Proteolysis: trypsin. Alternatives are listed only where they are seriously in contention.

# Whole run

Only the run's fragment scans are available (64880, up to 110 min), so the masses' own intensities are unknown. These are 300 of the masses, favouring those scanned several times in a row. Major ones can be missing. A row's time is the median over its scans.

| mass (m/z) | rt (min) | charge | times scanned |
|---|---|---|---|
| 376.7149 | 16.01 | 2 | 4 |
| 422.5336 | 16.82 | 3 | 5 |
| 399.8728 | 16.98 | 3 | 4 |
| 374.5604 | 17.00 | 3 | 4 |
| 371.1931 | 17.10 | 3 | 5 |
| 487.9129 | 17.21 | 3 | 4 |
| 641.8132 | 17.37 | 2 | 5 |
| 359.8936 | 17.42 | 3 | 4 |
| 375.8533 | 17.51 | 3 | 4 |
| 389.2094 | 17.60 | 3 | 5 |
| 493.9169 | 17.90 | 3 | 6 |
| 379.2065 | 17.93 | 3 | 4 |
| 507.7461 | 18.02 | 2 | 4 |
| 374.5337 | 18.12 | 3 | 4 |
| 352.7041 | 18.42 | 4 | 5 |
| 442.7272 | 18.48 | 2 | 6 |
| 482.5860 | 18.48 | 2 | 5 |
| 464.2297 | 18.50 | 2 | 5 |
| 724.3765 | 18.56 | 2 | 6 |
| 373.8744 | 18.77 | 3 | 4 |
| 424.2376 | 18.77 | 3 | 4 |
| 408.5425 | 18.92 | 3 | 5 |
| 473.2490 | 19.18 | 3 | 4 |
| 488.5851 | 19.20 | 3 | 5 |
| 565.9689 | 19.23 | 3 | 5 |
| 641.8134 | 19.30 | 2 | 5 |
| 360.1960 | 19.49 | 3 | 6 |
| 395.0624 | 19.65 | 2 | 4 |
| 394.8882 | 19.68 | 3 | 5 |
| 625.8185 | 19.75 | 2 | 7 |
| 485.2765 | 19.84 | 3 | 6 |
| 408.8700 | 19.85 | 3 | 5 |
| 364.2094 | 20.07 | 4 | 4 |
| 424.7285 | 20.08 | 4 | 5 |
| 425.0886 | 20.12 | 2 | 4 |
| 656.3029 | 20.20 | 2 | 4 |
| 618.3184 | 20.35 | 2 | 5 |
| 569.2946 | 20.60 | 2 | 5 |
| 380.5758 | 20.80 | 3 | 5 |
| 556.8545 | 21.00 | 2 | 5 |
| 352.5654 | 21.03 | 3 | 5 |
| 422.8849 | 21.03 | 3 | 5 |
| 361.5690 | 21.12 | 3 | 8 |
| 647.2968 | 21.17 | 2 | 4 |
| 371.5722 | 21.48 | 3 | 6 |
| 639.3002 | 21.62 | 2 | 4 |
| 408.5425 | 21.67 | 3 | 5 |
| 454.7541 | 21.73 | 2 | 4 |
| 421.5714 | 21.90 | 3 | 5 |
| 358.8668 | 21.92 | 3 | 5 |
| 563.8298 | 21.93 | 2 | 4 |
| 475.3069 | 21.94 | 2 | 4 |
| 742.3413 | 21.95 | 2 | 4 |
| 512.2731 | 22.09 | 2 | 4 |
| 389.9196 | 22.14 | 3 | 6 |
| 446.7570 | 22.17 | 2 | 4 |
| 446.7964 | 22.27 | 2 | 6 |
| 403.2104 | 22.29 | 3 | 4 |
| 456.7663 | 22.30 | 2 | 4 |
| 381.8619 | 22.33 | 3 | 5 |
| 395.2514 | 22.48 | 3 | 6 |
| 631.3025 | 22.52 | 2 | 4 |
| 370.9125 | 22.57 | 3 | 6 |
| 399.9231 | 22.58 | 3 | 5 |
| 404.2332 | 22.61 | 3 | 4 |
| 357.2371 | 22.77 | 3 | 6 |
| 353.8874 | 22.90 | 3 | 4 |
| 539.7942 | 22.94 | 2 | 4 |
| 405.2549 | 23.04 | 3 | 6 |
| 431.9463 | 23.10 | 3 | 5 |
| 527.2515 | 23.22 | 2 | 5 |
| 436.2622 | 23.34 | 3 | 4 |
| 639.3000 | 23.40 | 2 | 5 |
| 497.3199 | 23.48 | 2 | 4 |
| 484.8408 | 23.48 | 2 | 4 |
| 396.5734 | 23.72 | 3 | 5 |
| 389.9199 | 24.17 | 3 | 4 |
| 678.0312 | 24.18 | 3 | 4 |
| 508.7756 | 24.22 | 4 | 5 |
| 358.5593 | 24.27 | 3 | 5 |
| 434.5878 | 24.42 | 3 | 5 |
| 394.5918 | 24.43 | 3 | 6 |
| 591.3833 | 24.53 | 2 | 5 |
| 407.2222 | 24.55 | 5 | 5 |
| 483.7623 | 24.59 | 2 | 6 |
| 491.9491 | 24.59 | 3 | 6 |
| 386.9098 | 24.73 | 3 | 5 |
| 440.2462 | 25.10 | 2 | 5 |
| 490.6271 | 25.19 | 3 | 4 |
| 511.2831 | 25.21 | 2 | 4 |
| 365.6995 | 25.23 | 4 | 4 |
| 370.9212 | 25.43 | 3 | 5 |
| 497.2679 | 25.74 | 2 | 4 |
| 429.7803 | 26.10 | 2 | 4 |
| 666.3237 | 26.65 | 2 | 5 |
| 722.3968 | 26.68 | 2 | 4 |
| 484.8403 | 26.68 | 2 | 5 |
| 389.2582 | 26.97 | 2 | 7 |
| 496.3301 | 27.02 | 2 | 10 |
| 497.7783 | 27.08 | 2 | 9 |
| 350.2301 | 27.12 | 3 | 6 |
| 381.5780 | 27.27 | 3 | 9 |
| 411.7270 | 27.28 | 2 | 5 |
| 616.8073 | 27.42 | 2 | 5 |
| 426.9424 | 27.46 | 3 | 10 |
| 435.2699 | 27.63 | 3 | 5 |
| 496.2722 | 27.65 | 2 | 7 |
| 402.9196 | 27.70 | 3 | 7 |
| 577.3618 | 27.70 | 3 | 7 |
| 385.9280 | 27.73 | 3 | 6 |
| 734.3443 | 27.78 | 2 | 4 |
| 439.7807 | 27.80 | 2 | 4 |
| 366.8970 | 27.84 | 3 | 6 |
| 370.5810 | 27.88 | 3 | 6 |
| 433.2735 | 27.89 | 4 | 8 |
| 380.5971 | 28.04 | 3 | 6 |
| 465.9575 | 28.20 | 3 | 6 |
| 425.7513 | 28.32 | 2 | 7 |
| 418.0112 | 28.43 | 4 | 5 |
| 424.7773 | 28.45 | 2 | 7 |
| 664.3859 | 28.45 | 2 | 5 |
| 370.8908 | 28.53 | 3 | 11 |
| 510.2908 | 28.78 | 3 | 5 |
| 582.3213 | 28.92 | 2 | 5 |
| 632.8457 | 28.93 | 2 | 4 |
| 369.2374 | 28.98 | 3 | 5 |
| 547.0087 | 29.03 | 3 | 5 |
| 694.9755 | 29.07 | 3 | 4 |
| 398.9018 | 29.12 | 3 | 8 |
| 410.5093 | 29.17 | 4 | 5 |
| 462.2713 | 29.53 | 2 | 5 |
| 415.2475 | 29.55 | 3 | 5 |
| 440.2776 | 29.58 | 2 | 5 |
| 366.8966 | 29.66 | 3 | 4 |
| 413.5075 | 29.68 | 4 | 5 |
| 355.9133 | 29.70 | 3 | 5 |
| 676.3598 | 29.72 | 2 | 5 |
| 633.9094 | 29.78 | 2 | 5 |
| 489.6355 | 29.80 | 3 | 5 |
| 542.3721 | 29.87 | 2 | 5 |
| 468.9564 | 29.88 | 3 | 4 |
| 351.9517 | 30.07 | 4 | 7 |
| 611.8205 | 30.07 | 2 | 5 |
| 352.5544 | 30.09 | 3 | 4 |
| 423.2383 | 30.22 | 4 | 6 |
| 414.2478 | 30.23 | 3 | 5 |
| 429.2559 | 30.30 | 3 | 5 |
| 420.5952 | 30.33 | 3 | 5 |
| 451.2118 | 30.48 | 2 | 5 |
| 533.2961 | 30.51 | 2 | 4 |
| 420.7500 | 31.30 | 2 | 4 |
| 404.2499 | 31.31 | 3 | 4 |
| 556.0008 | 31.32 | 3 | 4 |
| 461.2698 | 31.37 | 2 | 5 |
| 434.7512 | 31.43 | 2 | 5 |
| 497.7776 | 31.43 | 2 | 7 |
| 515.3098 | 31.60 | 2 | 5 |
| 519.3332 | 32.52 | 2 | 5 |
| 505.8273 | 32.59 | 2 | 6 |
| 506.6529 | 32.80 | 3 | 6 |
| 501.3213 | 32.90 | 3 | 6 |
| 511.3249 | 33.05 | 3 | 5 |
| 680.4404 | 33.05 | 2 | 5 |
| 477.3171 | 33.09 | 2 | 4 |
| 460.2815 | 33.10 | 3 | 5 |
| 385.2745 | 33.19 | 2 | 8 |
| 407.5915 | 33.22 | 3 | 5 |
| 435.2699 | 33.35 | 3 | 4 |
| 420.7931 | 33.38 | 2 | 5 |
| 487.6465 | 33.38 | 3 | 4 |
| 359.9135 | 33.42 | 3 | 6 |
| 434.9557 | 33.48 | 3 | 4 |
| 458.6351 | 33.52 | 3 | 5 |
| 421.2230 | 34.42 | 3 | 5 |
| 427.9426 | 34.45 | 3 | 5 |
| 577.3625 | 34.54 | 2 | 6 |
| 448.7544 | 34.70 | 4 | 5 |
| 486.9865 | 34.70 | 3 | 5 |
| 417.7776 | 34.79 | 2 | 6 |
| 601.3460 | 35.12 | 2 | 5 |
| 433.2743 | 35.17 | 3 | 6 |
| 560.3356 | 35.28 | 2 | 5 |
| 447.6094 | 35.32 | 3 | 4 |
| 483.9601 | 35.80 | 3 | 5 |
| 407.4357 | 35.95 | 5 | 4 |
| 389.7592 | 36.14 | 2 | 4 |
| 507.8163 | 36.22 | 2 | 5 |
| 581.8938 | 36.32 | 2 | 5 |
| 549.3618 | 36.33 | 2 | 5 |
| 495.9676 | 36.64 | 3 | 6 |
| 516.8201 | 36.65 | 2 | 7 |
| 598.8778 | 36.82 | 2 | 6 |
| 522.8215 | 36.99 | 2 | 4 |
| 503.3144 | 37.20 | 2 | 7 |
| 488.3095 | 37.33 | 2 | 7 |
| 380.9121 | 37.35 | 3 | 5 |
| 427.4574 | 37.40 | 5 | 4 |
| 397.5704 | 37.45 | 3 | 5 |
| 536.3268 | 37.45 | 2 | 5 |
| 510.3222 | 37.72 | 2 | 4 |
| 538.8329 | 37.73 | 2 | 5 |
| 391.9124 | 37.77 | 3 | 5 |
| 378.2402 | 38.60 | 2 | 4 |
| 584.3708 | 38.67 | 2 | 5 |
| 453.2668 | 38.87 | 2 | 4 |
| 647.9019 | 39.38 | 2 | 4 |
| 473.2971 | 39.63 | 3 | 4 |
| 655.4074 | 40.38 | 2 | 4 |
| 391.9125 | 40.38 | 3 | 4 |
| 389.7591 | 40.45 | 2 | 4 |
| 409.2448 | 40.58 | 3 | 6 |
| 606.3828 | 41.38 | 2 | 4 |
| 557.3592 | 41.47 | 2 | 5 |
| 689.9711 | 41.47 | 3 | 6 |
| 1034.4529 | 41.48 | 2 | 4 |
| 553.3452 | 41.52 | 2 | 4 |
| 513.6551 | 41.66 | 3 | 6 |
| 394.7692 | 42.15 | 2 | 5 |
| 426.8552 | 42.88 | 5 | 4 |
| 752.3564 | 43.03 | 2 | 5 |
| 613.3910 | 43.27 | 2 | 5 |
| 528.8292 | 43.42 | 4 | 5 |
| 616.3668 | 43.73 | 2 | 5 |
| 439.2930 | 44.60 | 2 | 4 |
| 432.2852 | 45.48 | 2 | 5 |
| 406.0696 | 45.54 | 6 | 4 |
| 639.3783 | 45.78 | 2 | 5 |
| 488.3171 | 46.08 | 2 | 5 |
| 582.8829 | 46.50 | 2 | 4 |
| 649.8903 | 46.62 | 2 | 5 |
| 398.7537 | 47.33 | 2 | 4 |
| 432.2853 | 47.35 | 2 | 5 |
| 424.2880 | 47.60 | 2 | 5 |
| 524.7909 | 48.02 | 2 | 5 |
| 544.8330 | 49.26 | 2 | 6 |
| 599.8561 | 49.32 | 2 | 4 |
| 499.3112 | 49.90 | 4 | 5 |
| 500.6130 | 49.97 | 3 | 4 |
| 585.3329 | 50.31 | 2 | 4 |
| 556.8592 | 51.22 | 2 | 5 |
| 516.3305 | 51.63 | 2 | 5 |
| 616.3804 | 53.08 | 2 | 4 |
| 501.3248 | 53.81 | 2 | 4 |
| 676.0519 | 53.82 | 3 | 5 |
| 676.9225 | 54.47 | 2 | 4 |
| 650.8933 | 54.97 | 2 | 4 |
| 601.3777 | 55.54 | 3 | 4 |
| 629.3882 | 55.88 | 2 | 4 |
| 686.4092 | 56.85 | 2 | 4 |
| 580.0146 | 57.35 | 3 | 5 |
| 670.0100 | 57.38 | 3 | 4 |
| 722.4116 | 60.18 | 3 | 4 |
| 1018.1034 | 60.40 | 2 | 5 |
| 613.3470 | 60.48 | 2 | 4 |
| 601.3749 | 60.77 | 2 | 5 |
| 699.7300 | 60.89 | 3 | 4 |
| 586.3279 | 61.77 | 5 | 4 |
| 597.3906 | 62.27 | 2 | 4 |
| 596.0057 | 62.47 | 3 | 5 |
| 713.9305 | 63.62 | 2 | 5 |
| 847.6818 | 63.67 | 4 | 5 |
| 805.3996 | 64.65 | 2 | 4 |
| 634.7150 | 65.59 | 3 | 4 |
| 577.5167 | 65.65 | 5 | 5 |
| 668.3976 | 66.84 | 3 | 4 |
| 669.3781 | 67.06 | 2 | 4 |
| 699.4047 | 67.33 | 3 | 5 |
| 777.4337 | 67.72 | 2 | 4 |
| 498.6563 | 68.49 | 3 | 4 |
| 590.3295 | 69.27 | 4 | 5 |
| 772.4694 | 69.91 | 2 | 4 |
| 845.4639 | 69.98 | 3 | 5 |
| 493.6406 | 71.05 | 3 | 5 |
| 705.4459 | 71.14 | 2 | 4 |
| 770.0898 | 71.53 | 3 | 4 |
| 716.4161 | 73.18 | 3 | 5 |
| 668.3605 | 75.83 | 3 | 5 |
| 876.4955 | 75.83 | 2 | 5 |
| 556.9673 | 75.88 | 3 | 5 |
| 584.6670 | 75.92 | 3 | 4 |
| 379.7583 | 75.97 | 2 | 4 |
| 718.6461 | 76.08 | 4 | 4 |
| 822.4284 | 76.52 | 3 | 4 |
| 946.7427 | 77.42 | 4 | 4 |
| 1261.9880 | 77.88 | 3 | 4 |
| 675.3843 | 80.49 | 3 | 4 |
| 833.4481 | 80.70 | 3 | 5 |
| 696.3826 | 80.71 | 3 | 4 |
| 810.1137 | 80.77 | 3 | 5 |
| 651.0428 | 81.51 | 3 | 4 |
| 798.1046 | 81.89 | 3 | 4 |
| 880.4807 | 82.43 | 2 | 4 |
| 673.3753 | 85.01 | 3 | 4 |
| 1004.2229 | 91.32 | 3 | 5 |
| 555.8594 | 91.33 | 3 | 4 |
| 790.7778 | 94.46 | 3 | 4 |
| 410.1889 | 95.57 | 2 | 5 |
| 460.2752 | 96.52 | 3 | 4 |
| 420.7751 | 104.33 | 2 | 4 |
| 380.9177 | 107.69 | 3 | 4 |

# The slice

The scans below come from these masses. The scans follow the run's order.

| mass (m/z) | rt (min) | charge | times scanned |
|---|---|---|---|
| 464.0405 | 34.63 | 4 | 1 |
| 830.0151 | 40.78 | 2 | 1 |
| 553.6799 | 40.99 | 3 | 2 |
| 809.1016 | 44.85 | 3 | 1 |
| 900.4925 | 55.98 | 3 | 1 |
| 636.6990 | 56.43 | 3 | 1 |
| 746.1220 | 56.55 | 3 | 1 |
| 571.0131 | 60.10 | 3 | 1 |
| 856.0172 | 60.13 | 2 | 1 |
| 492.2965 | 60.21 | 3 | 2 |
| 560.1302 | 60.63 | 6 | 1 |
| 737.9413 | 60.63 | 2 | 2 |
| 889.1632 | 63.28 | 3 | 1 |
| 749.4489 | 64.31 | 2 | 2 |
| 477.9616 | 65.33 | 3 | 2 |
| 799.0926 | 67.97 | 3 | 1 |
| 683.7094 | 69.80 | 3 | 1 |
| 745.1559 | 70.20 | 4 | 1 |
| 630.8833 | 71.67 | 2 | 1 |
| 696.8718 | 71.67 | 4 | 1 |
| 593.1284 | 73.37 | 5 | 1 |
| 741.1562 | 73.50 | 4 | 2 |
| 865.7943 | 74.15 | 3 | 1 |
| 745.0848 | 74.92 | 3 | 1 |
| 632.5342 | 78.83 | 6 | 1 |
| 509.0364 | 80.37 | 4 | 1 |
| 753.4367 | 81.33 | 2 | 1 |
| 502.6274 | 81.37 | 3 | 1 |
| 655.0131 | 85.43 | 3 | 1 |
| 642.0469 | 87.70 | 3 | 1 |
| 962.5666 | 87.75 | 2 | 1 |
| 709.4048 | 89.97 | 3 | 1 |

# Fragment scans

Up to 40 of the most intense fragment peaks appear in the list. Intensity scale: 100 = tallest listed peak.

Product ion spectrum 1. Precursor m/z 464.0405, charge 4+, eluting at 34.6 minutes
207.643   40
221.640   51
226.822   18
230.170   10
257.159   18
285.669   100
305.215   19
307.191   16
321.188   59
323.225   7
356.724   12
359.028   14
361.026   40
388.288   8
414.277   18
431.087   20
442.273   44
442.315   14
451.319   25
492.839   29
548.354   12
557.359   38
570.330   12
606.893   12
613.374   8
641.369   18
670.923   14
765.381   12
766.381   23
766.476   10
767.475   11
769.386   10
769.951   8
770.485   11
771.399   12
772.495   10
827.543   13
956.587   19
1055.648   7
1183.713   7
Candidate peptides:
1) (tmtpro)-HAGAVETK(tmtpro)K(tmtpro) - 0.99
Ions assigned: 451.319 y1+, 442.315 y2++, 492.839 y3++, 557.359 y4++, 606.893 y5++, 670.923 y7++, 442.273 b1+, 221.640 b1++, 257.159 b2++, 570.330 b3+, 285.669 b3++, 641.369 b4+, 321.188 b4++, 548.354 y4-H2O++, 414.277 a1+, 613.374 a4+, 305.215 cleaved tag

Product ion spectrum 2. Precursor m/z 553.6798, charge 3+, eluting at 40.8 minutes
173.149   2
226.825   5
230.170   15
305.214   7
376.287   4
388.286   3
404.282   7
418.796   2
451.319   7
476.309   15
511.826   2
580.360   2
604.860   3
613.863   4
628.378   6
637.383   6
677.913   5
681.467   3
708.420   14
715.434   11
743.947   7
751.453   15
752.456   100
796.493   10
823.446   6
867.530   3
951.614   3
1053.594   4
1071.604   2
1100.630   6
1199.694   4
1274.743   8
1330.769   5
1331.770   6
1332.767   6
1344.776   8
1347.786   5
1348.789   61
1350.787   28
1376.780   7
Candidate peptides:
1) (tmtpro)-VK(tmtpro)DAGEK(tmtpro) - 0.99
Ions assigned: 451.319 y1+, 580.360 y2+, 637.383 y3+, 708.420 y4+, 823.446 y5+, 628.378 y6++, 404.282 b1+, 418.796 b2++, 951.614 b3+, 476.309 b3++, 511.826 b4++, 604.860 b6++, 376.287 a1+, 305.214 cleaved tag

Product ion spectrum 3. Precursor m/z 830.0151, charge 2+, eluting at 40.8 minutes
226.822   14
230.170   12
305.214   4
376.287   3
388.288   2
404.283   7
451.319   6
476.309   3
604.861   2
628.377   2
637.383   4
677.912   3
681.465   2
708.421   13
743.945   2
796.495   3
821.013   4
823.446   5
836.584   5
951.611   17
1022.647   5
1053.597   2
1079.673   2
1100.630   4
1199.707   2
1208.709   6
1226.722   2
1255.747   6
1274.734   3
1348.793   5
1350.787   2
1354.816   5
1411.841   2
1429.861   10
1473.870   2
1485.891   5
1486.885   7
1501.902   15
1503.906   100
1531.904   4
The same neutral mass as scan 2, at another charge and at about the same time. Shared peaks include that scan's b1+, b3+, b6++, y1+, y3+, y4+, y5+ and y6++.
Candidate peptides:
1) (tmtpro)-VK(tmtpro)DAGEK(tmtpro) - 0.99
Ions assigned: 451.319 y1+, 637.383 y3+, 708.421 y4+, 823.446 y5+, 1255.747 y6+, 628.377 y6++, 404.283 b1+, 836.584 b2+, 951.611 b3+, 1022.647 b4+, 1079.673 b5+, 1208.709 b6+, 604.861 b6++, 376.287 a1+, 821.013 parent-H2O++, 305.214 cleaved tag

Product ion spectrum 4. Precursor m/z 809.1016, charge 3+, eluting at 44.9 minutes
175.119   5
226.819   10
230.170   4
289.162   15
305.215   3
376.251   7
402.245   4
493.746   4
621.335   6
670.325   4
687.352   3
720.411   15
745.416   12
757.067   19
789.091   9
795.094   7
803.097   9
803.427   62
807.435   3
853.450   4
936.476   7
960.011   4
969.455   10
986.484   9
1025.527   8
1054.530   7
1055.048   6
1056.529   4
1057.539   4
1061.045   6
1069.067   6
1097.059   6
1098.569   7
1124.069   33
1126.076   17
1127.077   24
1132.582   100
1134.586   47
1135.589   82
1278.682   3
Candidate peptides:
1) (tmtpro)-AMNVSEAK(tmtpro)PM(ox)APRENR - 0.95
Ions assigned: 175.119 y1+, 289.162 y2+, 986.484 y8+, 493.746 y8++, 745.416 y10++, 853.450 y12++, 960.011 y14++, 1025.527 y15++, 376.251 b1+, 621.335 b3+, 807.435 b5+, 936.476 b6+, 1069.067 b14++, 969.455 y8-NH3+, 803.097 parent-H2O+++, 803.427 parent-NH3+++, 305.215 cleaved tag

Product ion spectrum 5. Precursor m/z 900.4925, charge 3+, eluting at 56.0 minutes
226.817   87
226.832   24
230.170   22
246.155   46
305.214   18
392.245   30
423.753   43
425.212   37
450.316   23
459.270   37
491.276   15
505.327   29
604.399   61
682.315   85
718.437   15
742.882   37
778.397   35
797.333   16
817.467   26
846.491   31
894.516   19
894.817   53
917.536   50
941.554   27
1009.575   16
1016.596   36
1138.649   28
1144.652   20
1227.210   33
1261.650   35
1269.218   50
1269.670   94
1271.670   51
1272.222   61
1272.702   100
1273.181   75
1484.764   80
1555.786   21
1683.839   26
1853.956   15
Candidate peptides:
1) (tmtpro)-SLVNQAVQAPSK(tmtpro)ADQESYR - 0.99
Ions assigned: 425.212 y3+, 682.315 y5+, 797.333 y6+, 1484.764 y10+, 742.882 y10++, 1555.786 y11+, 778.397 y11++, 1683.839 y12+, 1853.956 y14+, 392.245 b1+, 505.327 b2+, 604.399 b3+, 718.437 b4+, 846.491 b5+, 917.536 b6+, 1016.596 b7+, 1144.652 b8+, 1009.575 b14++, 894.817 parent-NH3+++, 305.214 cleaved tag

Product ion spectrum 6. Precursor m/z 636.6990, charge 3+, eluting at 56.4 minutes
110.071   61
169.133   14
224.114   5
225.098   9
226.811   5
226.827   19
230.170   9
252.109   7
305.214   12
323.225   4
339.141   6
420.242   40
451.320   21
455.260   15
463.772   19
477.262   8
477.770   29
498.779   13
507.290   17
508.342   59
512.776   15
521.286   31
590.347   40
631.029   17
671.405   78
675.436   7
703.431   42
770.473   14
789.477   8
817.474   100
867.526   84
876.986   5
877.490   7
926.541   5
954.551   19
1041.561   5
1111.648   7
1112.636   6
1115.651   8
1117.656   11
Candidate peptides:
1) (tmtpro)-N(deam)GLINHSPVYGK(tmtpro) - 0.99
Ions assigned: 451.320 y1+, 508.342 y2+, 671.405 y3+, 770.473 y4+, 867.526 y5+, 420.242 b1+, 477.262 b2+, 590.347 b3+, 703.431 b4+, 817.474 b5+, 477.770 b6++, 1041.561 b7+, 521.286 b7++, 512.776 b7-NH3++, 675.436 a4+, 789.477 a5+, 631.029 parent-NH3+++, 954.551 parent++, 224.114 int. NH-CO, 225.098 int. HS, 252.109 int. NH, 339.141 int. NHS, 110.071 immonium H, 305.214 cleaved tag

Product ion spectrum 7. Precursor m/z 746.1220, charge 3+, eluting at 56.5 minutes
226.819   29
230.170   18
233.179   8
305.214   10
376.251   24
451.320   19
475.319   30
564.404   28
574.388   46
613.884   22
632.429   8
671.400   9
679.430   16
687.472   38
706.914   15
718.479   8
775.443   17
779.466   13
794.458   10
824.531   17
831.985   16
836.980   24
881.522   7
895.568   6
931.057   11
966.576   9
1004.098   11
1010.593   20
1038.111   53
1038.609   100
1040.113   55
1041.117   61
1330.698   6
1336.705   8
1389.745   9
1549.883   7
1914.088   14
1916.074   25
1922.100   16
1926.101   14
Candidate peptides:
1) (tmtpro)-AVVIHADK(tmtpro)DDLK(tmtpro) - 0.99
Ions assigned: 451.320 y1+, 564.404 y2+, 679.430 y3+, 794.458 y4+, 613.884 y5++, 671.400 y6++, 706.914 y7++, 1549.883 y8+, 775.443 y8++, 831.985 y9++, 881.522 y10++, 931.057 y11++, 376.251 b1+, 475.319 b2+, 574.388 b3+, 687.472 b4+, 824.531 b5+, 895.568 b6+, 1010.593 b7+, 779.466 b9++, 836.980 b10++, 305.214 cleaved tag

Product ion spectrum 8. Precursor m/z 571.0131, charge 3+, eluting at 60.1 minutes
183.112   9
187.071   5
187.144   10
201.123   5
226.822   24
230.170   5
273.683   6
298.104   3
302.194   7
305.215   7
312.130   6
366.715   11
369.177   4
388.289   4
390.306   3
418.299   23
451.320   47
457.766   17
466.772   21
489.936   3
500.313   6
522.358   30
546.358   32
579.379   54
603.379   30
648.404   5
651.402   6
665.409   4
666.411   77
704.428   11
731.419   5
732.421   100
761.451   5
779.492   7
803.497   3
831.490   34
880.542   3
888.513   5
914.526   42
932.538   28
Candidate peptides:
1) (tmtpro)-LQGEVTISGAK(tmtpro) - 0.99
Ions assigned: 451.320 y1+, 522.358 y2+, 579.379 y3+, 666.411 y4+, 779.492 y5+, 880.542 y6+, 418.299 b1+, 546.358 b2+, 603.379 b3+, 732.421 b4+, 831.490 b5+, 932.538 b6+, 648.404 y4-H2O+, 914.526 b6-H2O+, 390.306 a1+, 704.428 a4+, 803.497 a5+, 183.112 int. VT-H2O, 187.071 int. GE, 201.123 int. VT, 305.215 cleaved tag

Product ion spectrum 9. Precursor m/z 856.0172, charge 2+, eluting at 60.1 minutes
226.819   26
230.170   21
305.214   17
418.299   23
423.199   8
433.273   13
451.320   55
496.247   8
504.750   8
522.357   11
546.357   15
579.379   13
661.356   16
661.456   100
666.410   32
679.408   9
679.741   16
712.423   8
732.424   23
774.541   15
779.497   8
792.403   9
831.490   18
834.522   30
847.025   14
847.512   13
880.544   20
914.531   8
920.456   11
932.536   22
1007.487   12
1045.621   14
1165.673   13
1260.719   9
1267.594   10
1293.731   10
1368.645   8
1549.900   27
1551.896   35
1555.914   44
The same neutral mass as scan 8, in a different charge state and at about the same time. Recurring here: that scan's b5+, b6+, y1+, y2+, y3+, y4+, y5+ and y6+.
Candidate peptides:
1) (tmtpro)-LQGEVTISGAK(tmtpro) - 0.99
Ions assigned: 451.320 y1+, 522.357 y2+, 579.379 y3+, 666.410 y4+, 779.497 y5+, 880.544 y6+, 1165.673 y9+, 1293.731 y10+, 418.299 b1+, 546.357 b2+, 732.424 b4+, 831.490 b5+, 932.536 b6+, 1045.621 b7+, 1260.719 b10+, 914.531 b6-H2O+, 847.512 parent-NH3++, 305.214 cleaved tag
Looks chimeric with: (tmtpro)-QGGGGMQSMQTPTSHLPIK(tmtpro) (3+), giving 661.356 b5+, 661.456 y3+, 774.541 y4+, 792.403 b6+, 920.456 b7+, 1007.487 b8+

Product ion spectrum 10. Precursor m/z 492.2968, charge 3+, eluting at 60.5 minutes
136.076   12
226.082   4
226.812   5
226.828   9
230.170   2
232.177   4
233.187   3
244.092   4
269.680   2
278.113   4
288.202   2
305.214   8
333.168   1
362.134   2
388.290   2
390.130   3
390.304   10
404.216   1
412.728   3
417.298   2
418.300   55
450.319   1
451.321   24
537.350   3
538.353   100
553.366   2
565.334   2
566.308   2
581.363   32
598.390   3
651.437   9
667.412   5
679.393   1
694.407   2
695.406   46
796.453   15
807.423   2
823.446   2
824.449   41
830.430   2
Candidate peptides:
1) (tmtpro)-IYNEISK(tmtpro) - 0.95
Ions assigned: 451.321 y1+, 538.353 y2+, 269.680 y2++, 651.437 y3+, 418.300 b1+, 581.363 b2+, 695.406 b3+, 824.449 b4+, 807.423 b4-NH3+, 390.304 a1+, 553.366 a2+, 667.412 a3+, 796.453 a4+, 226.082 int. NE-H2O, 244.092 int. NE, 278.113 int. YN, 136.076 immonium Y, 305.214 cleaved tag

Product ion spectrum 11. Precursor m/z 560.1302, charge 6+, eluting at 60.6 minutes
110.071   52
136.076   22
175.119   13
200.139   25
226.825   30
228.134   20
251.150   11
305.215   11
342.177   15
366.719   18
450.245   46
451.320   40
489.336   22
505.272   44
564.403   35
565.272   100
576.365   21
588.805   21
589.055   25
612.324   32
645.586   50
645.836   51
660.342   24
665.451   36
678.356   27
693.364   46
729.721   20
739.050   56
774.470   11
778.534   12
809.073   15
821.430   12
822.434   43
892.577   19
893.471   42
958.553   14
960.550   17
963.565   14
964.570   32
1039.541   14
Candidate peptides:
1) (tmtpro)-VRGDYGGYK(tmtpro)DDSGVHHLNVLDFQR - 0.90
Ions assigned: 175.119 y1+, 450.245 y3+, 565.272 y4+, 678.356 y5+, 366.719 b4++, 505.272 b7++, 612.324 b11+++, 660.342 b13+++, 1039.541 b14++, 693.364 b14+++, 739.050 b15+++, 822.434 b17+++, 893.471 b19+++, 200.139 int. LN-CO, 228.134 int. LN, 251.150 int. HL, 110.071 immonium H, 136.076 immonium Y, 305.215 cleaved tag

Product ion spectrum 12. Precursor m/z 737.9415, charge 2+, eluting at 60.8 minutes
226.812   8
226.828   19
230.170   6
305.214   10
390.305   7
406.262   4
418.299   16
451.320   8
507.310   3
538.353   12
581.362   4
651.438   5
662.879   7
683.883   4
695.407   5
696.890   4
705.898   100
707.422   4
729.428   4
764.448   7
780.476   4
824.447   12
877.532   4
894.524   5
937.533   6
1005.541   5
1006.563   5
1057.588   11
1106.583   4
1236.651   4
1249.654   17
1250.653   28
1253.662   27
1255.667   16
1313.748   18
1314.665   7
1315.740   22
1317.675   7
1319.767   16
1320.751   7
The same neutral mass as scan 10, at another charge and at about the same time. Shared peaks include that scan's b1+, b2+, b3+, b4+, y1+, y2+ and y3+.
Candidate peptides:
1) (tmtpro)-IYNEISK(tmtpro) - 0.99
Ions assigned: 451.320 y1+, 538.353 y2+, 651.438 y3+, 780.476 y4+, 894.524 y5+, 1057.588 y6+, 418.299 b1+, 581.362 b2+, 695.407 b3+, 824.447 b4+, 937.533 b5+, 1006.563 b6-H2O+, 390.305 a1+, 729.428 parent-NH3++, 305.214 cleaved tag

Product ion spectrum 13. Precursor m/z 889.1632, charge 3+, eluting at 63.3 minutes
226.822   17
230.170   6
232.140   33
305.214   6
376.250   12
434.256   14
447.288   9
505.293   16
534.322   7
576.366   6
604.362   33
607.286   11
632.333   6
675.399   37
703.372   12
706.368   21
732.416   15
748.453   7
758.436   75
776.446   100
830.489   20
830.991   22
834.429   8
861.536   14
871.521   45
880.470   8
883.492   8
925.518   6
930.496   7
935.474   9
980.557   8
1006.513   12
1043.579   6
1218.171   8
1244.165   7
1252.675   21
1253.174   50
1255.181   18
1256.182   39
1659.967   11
Candidate peptides:
1) (tmtpro)-AASGDQTAPSK(tmtpro)LNIALTADGR - 0.99
Ions assigned: 232.140 y2+, 632.333 y6+, 703.372 y7+, 930.496 y9+, 1043.579 y10+, 1659.967 y13+, 830.489 y13++, 980.557 y16++, 376.250 b1+, 447.288 b2+, 534.322 b3+, 706.368 b5+, 834.429 b6+, 935.474 b7+, 1006.513 b8+, 925.518 b13++, 883.492 parent-NH3+++, 305.214 cleaved tag, 830.991 y13++ iso1

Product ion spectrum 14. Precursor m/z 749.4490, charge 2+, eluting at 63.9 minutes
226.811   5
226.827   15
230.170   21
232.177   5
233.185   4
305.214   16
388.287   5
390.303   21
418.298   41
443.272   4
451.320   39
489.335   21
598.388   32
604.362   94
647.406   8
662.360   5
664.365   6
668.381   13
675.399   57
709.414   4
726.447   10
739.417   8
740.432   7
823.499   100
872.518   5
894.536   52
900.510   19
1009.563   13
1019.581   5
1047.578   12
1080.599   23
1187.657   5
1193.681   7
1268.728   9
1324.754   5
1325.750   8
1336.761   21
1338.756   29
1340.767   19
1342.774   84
Candidate peptides:
1) (tmtpro)-LADAPQFK(tmtpro) - 0.99
Ions assigned: 451.320 y1+, 598.388 y2+, 726.447 y3+, 823.499 y4+, 894.536 y5+, 1009.563 y6+, 1080.599 y7+, 418.298 b1+, 489.335 b2+, 604.362 b3+, 675.399 b4+, 900.510 b6+, 1047.578 b7+, 709.414 y3-NH3+, 390.303 a1+, 647.406 a4+, 872.518 a6+, 1019.581 a7+, 305.214 cleaved tag

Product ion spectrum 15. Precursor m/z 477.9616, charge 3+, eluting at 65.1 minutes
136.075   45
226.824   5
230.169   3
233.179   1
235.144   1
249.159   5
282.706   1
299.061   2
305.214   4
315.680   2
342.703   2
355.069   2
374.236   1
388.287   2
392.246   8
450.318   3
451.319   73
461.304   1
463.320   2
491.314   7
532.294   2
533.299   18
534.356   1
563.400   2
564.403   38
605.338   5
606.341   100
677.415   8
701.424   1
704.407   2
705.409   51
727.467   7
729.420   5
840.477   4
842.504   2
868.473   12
Candidate peptides:
1) (tmtpro)-SVDVYLK(tmtpro) - 0.98
Ions assigned: 451.319 y1+, 564.403 y2+, 282.706 y2++, 727.467 y3+, 392.246 b1+, 491.314 b2+, 606.341 b3+, 705.409 b4+, 868.473 b5+, 463.320 a2+, 677.415 a4+, 840.477 a5+, 136.075 immonium Y, 305.214 cleaved tag

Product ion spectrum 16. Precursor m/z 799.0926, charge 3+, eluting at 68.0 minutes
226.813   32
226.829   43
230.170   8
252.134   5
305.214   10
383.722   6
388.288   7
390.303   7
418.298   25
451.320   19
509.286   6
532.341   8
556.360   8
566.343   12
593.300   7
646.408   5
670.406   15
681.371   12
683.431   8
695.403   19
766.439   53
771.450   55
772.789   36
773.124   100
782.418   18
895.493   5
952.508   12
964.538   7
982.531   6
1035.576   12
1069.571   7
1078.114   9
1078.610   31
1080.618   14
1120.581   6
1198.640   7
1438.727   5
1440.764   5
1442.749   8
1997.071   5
Candidate peptides:
1) (tmtpro)-LNYAPTAYQSSLTDN(deam)K(tmtpro) - 0.99
Ions assigned: 451.320 y1+, 566.343 y2+, 681.371 y3+, 782.418 y4+, 895.493 y5+, 982.531 y6+, 1069.571 y7+, 418.298 b1+, 532.341 b2+, 695.403 b3+, 766.439 b4+, 964.538 b6+, 1035.576 b7+, 1198.640 b8+, 390.303 a1+, 305.214 cleaved tag

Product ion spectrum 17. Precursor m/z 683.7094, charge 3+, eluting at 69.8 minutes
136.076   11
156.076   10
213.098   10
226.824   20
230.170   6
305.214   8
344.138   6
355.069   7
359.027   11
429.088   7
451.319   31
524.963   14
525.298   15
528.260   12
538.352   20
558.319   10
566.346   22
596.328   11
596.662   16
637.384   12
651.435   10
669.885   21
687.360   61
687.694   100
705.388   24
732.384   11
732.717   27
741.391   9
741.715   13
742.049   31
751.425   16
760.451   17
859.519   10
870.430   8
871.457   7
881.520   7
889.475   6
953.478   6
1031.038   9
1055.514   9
Candidate peptides:
1) (tmtpro)-M(ox)AFAEQGITELSK(tmtpro) - 0.90
Ions assigned: 451.319 y1+, 538.352 y2+, 651.435 y3+, 881.520 y5+, 741.391 b4+, 870.430 b5+, 1055.514 b7+, 305.214 cleaved tag

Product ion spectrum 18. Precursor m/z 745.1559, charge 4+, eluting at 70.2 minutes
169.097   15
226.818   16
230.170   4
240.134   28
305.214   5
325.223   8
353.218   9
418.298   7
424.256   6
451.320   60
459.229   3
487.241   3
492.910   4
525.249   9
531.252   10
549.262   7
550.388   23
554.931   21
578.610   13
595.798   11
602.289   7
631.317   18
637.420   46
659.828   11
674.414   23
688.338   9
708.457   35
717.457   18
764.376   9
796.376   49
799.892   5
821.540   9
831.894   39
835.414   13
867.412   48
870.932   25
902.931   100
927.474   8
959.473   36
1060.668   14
Candidate peptides:
1) (tmtpro)-GGGRPDM(ox)AQAGGTDAAALPAALASVK(tmtpro) - 0.99
Ions assigned: 451.320 y1+, 550.388 y2+, 637.420 y3+, 708.457 y4+, 821.540 y5+, 1060.668 y8+, 595.798 b9++, 631.317 b10++, 659.828 b11++, 688.338 b12++, 796.376 b14++, 831.894 b15++, 867.412 b16++, 902.931 b17++, 959.473 b18++, 487.241 b7-H2O++, 169.097 int. PA, 240.134 int. PAA, 353.218 int. AALP, 424.256 int. PAALA, 305.214 cleaved tag

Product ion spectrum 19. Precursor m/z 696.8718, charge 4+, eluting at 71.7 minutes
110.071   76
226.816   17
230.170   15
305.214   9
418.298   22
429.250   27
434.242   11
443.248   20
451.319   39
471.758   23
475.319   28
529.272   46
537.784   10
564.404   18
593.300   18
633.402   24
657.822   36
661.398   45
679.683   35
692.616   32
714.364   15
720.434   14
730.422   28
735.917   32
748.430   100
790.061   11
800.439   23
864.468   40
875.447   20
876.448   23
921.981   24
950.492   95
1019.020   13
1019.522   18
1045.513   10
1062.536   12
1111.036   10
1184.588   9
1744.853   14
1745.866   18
Candidate peptides:
1) (tmtpro)-LGWSHGDQEIFTREEMIK(tmtpro) - 0.99
Ions assigned: 451.319 y1+, 564.404 y2+, 735.917 y9++, 800.439 y10++, 864.468 y11++, 921.981 y12++, 950.492 y13++, 1019.020 y14++, 679.683 y14+++, 1062.536 y15++, 418.298 b1+, 475.319 b2+, 661.398 b3+, 748.430 b4+, 443.248 b5++, 471.758 b6++, 529.272 b7++, 593.300 b8++, 657.822 b9++, 714.364 b10++, 1045.513 b15++, 1111.036 b16++, 730.422 b4-H2O+, 434.242 b5-H2O++, 633.402 a3+, 720.434 a4+, 692.616 parent-NH3++++, 110.071 immonium H, 305.214 cleaved tag, 1019.522 y14++ iso1

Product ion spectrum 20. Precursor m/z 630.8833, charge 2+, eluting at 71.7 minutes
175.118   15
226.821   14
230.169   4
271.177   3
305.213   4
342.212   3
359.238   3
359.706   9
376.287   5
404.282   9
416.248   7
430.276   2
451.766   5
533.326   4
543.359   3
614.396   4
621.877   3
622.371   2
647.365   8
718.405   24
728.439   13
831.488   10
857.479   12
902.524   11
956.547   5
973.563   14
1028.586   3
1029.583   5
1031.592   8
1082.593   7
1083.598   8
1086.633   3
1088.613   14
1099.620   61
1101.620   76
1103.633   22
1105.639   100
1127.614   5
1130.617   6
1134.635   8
Candidate peptides:
1) (tmtpro)-VENALAALR - 0.99
Ions assigned: 175.118 y1+, 359.238 y3+, 430.276 y4+, 543.359 y5+, 614.396 y6+, 728.439 y7+, 857.479 y8+, 404.282 b1+, 533.326 b2+, 647.365 b3+, 718.405 b4+, 831.488 b5+, 902.524 b6+, 973.563 b7+, 1086.633 b8+, 271.177 y2-NH3+, 342.212 y3-NH3+, 956.547 b7-NH3+, 376.287 a1+, 621.877 parent-H2O++, 622.371 parent-NH3++, 305.213 cleaved tag

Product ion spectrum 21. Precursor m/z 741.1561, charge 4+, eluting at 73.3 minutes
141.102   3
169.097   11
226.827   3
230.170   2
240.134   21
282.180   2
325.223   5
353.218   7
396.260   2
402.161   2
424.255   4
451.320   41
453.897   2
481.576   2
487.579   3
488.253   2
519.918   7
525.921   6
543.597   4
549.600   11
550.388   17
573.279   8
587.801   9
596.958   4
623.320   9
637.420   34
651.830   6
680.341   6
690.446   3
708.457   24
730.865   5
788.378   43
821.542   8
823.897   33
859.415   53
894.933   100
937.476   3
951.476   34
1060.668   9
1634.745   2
Relative to scan 18, the neutral mass is about 16.00 Da lighter. Recurring here: scan 18's y1+, y2+, y3+, y4+, y5+ and y8+. Moved by the same mass, divided by the ion's charge: scan 18's b9++ to 587.801, b10++ to 623.320, b11++ to 651.830, b12++ to 680.341, b14++ to 788.378.
Candidate peptides:
1) (tmtpro)-GGGRPDMAQAGGTDAAALPAALASVK(tmtpro) - 0.99
Ions assigned: 451.320 y1+, 550.388 y2+, 637.420 y3+, 708.457 y4+, 821.542 y5+, 1060.668 y8+, 488.253 b7++, 587.801 b9++, 623.320 b10++, 651.830 b11++, 680.341 b12++, 730.865 b13++, 788.378 b14++, 823.897 b15++, 859.415 b16++, 894.933 b17++, 951.476 b18++, 690.446 y4-H2O+, 141.102 int. PA-CO, 169.097 int. PA, 240.134 int. PAA, 282.180 int. ALP, 353.218 int. AALP, 424.255 int. PAALA

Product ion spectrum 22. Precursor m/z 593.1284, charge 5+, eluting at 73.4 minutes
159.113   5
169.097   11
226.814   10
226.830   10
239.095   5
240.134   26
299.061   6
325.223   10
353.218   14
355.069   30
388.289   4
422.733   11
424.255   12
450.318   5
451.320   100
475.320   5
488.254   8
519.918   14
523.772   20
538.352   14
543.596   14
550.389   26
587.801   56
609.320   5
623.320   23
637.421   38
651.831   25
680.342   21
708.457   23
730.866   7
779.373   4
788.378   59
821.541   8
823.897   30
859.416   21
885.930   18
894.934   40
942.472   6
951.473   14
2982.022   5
The same neutral mass as scan 21, in a different charge state and at about the same time. Shared peaks include that scan's b16++, b17++, b18++, y1+, y2+, y3+, y4+ and y5+.
Candidate peptides:
1) (tmtpro)-GGGRPDMAQAGGTDAAALPAALASVK(tmtpro) - 0.99
Ions assigned: 451.320 y1+, 550.389 y2+, 637.421 y3+, 708.457 y4+, 821.541 y5+, 422.733 b6++, 488.254 b7++, 523.772 b8++, 587.801 b9++, 623.320 b10++, 651.831 b11++, 680.342 b12++, 730.866 b13++, 788.378 b14++, 823.897 b15++, 859.416 b16++, 894.934 b17++, 951.473 b18++, 779.373 b14-H2O++, 885.930 b17-H2O++, 942.472 b18-H2O++, 169.097 int. PA, 240.134 int. PAA, 353.218 int. AALP, 424.255 int. PAALA

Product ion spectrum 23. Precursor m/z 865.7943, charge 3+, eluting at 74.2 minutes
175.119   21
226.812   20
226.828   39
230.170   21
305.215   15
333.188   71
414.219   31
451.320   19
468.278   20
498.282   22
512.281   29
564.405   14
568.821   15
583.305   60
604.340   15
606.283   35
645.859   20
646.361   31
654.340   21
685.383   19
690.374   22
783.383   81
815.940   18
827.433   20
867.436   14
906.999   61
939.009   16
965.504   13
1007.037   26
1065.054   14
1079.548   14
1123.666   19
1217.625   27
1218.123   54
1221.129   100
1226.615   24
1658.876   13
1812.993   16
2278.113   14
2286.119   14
Candidate peptides:
1) (tmtpro)-YDAEPGK(tmtpro)FNVFIGTDSAR - 0.99
Ions assigned: 175.119 y1+, 333.188 y3+, 606.283 y6+, 965.504 y9+, 1079.548 y10+, 1226.615 y11+, 1812.993 y14+, 906.999 y14++, 1007.037 y16++, 468.278 b1+, 583.305 b2+, 654.340 b3+, 783.383 b4+, 685.383 b7++, 815.940 b9++, 939.009 b11++, 305.215 cleaved tag

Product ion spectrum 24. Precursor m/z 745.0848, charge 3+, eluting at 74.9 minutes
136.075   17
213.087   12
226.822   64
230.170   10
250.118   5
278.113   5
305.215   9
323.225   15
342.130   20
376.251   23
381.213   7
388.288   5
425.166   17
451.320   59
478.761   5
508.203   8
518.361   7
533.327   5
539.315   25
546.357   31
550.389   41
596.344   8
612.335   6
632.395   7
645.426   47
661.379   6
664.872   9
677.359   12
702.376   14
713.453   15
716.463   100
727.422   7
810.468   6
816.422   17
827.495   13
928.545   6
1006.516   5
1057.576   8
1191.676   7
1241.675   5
Candidate peptides:
1) (tmtpro)-AGLVAPDETTFNYVK(tmtpro) - 0.99
Ions assigned: 451.320 y1+, 550.389 y2+, 713.453 y3+, 827.495 y4+, 376.251 b1+, 546.357 b3+, 645.426 b4+, 716.463 b5+, 928.545 b7+, 1057.576 b8+, 810.468 y4-NH3+, 1241.675 b10-H2O+, 518.361 a3+, 213.087 int. PD, 250.118 int. NY-CO, 278.113 int. NY, 342.130 int. PDE, 136.075 immonium Y, 305.215 cleaved tag

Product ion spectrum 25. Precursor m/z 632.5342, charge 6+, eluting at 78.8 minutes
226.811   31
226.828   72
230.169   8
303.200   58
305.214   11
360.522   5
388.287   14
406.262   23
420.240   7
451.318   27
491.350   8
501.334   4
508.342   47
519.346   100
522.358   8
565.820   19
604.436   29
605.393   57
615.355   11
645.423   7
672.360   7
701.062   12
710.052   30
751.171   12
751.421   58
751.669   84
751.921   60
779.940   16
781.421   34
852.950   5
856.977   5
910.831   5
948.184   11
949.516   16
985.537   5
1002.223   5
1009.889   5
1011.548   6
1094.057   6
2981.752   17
Candidate peptides: no confident match

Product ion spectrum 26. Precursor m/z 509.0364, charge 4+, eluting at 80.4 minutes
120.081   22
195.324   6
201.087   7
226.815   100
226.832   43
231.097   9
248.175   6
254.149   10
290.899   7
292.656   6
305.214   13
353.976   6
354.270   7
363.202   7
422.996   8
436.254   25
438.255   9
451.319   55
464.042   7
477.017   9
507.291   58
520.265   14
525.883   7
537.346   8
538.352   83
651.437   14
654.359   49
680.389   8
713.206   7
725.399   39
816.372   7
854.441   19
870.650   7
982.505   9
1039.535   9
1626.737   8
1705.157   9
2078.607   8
Relative to scan 17, this peptide measures about 15.99 Da lighter. Shared peaks include scan 17's y1+, y2+ and y3+. Shifted by that mass: scan 17's b4+ to 725.399, b5+ to 854.441, b7+ to 1039.535.
Candidate peptides:
1) (tmtpro)-MAFAEQGITELSK(tmtpro) - 0.99
Ions assigned: 451.319 y1+, 538.352 y2+, 651.437 y3+, 436.254 b1+, 507.291 b2+, 654.359 b3+, 725.399 b4+, 854.441 b5+, 982.505 b6+, 1039.535 b7+, 201.087 int. AE, 231.097 int. TE, 120.081 immonium F, 305.214 cleaved tag

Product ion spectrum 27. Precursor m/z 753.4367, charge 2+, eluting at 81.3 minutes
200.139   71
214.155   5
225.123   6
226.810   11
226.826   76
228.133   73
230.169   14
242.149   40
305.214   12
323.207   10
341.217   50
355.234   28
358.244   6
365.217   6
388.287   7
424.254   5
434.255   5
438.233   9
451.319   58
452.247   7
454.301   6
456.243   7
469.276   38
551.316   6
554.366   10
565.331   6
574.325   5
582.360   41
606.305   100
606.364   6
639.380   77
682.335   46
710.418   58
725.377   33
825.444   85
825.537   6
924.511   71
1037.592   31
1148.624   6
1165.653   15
Candidate peptides:
1) NIIQLVDAGMK(tmtpro) - 0.99
Ions assigned: 451.319 y1+, 639.380 y3+, 710.418 y4+, 825.444 y5+, 1037.592 y7+, 1165.653 y8+, 228.133 b2+, 341.217 b3+, 469.276 b4+, 582.360 b5+, 924.511 b9+, 1148.624 y8-NH3+, 574.325 y8-H2O++, 323.207 b3-H2O+, 452.247 b4-NH3+, 565.331 b5-NH3+, 200.139 a2+, 554.366 a5+, 214.155 int. IQ-CO, 242.149 int. IQ, 355.234 int. IIQ, 454.301 int. IQLV, 456.243 int. QLVD, 305.214 cleaved tag

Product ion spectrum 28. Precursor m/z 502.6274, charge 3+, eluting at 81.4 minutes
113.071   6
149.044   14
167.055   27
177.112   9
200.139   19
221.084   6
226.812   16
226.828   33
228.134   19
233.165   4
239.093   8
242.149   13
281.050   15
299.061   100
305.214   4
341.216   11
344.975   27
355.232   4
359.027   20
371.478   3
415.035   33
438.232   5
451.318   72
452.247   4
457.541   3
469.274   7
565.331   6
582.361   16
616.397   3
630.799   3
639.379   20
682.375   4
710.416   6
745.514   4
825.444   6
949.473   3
The same neutral mass as scan 27, at another charge and at about the same time. Recurring here: that scan's b2+, b3+, b4+, b5+, y1+, y3+, y4+ and y5+.
Candidate peptides:
1) NIIQLVDAGMK(tmtpro) - 0.99
Ions assigned: 451.318 y1+, 639.379 y3+, 710.416 y4+, 825.444 y5+, 228.134 b2+, 341.216 b3+, 469.274 b4+, 582.361 b5+, 452.247 b4-NH3+, 565.331 b5-NH3+, 200.139 a2+, 355.232 int. IIQ, 305.214 cleaved tag

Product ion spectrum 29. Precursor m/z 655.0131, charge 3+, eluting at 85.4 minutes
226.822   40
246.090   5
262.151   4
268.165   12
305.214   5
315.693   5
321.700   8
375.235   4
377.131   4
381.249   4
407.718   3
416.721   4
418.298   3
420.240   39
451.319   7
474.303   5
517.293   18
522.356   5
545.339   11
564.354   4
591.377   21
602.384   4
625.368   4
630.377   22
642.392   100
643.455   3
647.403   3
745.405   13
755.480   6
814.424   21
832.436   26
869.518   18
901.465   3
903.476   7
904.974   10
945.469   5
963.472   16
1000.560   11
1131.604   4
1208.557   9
Candidate peptides:
1) (tmtpro)-DPLN(deam)SMMNIPAVLSR - 0.99
Ions assigned: 262.151 y2+, 375.235 y3+, 474.303 y4+, 545.339 y5+, 642.392 y6+, 321.700 y6++, 755.480 y7+, 869.518 y8+, 1000.560 y9+, 1131.604 y10+, 420.240 b1+, 517.293 b2+, 630.377 b3+, 745.405 b4+, 832.436 b5+, 963.472 b6+, 1208.557 b8+, 625.368 y6-NH3+, 814.424 b5-H2O+, 945.469 b6-H2O+, 602.384 a3+, 246.090 int. MN, 268.165 int. PAV, 377.131 int. MMN, 381.249 int. IPAV, 305.214 cleaved tag

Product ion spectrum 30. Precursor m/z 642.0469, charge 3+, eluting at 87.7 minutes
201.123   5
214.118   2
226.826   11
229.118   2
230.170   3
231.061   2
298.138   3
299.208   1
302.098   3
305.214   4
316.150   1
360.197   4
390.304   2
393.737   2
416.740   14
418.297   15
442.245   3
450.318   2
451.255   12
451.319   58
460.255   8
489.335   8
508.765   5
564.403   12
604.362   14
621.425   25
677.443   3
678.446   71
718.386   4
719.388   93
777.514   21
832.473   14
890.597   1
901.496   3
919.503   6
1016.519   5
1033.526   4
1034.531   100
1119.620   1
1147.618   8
Candidate peptides:
1) (tmtpro)-IADDLSDIVGGIK(tmtpro) - 0.99
Ions assigned: 451.319 y1+, 564.403 y2+, 621.425 y3+, 678.446 y4+, 777.514 y5+, 890.597 y6+, 418.297 b1+, 489.335 b2+, 604.362 b3+, 719.388 b4+, 832.473 b5+, 919.503 b6+, 1034.531 b7+, 1147.618 b8+, 901.496 b6-H2O+, 1016.519 b7-H2O+, 390.304 a1+, 1119.620 a8+, 201.123 int. LS, 214.118 int. VGG, 229.118 int. DL, 231.061 int. DD, 298.138 int. DLS-H2O, 302.098 int. ADD, 316.150 int. DLS, 305.214 cleaved tag

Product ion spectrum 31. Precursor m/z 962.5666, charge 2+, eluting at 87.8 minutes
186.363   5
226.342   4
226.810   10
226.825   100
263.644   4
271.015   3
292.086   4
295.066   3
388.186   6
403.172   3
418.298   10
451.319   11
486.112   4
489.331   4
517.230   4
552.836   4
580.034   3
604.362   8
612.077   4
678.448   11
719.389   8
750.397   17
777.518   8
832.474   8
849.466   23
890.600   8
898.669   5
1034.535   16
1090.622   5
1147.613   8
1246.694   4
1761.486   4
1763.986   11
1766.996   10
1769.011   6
The same neutral mass as scan 30, in a different charge state and at about the same time. Shared peaks include that scan's b4+, b5+, b7+, b8+, y1+, y4+, y5+ and y6+.
Candidate peptides:
1) (tmtpro)-IADDLSDIVGGIK(tmtpro) - 0.99
Ions assigned: 451.319 y1+, 678.448 y4+, 777.518 y5+, 890.600 y6+, 418.298 b1+, 489.331 b2+, 604.362 b3+, 719.389 b4+, 832.474 b5+, 1034.535 b7+, 1147.613 b8+, 1246.694 b9+

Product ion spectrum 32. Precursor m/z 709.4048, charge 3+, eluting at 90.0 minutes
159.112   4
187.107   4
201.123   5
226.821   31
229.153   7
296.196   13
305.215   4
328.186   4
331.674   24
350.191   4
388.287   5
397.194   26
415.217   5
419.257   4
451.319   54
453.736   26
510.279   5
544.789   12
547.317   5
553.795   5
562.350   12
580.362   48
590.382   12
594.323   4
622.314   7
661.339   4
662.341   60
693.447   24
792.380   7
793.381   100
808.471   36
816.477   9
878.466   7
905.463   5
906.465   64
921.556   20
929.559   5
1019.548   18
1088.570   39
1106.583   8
Candidate peptides:
1) (tmtpro)-NQDMLLSVLDLEK(tmtpro) - 0.99
Ions assigned: 451.319 y1+, 580.362 y2+, 693.447 y3+, 808.471 y4+, 921.556 y5+, 419.257 b1+, 547.317 b2+, 662.341 b3+, 793.381 b4+, 906.465 b5+, 1019.548 b6+, 1106.583 b7+, 562.350 y2-H2O+, 1088.570 b7-H2O+, 878.466 a5+, 159.112 int. SV-CO, 187.107 int. SV, 201.123 int. LS, 328.186 int. VLD, 415.217 int. SVLD, 305.215 cleaved tag

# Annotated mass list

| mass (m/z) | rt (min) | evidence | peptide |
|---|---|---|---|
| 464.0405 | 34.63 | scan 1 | (tmtpro)-HAGAVETK(tmtpro)K(tmtpro) |
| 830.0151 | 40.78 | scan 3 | (tmtpro)-VK(tmtpro)DAGEK(tmtpro) |
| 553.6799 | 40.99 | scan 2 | (tmtpro)-VK(tmtpro)DAGEK(tmtpro) |
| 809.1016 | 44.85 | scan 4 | (tmtpro)-AMNVSEAK(tmtpro)PM(ox)APRENR |
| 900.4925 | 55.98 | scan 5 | (tmtpro)-SLVNQAVQAPSK(tmtpro)ADQESYR |
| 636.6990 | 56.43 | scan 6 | (tmtpro)-N(deam)GLINHSPVYGK(tmtpro) |
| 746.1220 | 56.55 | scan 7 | (tmtpro)-AVVIHADK(tmtpro)DDLK(tmtpro) |
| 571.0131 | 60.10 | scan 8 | (tmtpro)-LQGEVTISGAK(tmtpro) |
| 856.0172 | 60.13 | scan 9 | (tmtpro)-LQGEVTISGAK(tmtpro) |
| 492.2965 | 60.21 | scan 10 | (tmtpro)-IYNEISK(tmtpro) |
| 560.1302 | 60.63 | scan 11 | (tmtpro)-VRGDYGGYK(tmtpro)DDSGVHHLNVLDFQR |
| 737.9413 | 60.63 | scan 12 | (tmtpro)-IYNEISK(tmtpro) |
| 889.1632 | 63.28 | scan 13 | (tmtpro)-AASGDQTAPSK(tmtpro)LNIALTADGR |
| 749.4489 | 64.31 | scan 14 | (tmtpro)-LADAPQFK(tmtpro) |
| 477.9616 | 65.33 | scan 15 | (tmtpro)-SVDVYLK(tmtpro) |
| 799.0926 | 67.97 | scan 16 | (tmtpro)-LNYAPTAYQSSLTDN(deam)K(tmtpro) |
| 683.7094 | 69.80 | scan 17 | (tmtpro)-M(ox)AFAEQGITELSK(tmtpro) |
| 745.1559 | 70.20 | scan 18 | (tmtpro)-GGGRPDM(ox)AQAGGTDAAALPAALASVK(tmtpro) |
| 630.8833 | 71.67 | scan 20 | (tmtpro)-VENALAALR |
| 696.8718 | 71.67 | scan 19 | (tmtpro)-LGWSHGDQEIFTREEMIK(tmtpro) |
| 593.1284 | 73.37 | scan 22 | (tmtpro)-GGGRPDMAQAGGTDAAALPAALASVK(tmtpro) |
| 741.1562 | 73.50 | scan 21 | (tmtpro)-GGGRPDMAQAGGTDAAALPAALASVK(tmtpro) |
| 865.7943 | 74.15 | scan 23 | (tmtpro)-YDAEPGK(tmtpro)FNVFIGTDSAR |
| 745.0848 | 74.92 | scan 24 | (tmtpro)-AGLVAPDETTFNYVK(tmtpro) |
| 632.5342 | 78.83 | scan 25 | unassigned |
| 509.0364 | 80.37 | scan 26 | (tmtpro)-MAFAEQGITELSK(tmtpro) |
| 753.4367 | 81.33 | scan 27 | NIIQLVDAGMK(tmtpro) |
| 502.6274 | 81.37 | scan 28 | NIIQLVDAGMK(tmtpro) |
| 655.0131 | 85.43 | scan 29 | (tmtpro)-DPLN(deam)SMMNIPAVLSR |
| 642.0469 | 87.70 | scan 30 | (tmtpro)-IADDLSDIVGGIK(tmtpro) |
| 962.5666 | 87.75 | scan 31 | (tmtpro)-IADDLSDIVGGIK(tmtpro) |
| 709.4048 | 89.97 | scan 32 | (tmtpro)-NQDMLLSVLDLEK(tmtpro) |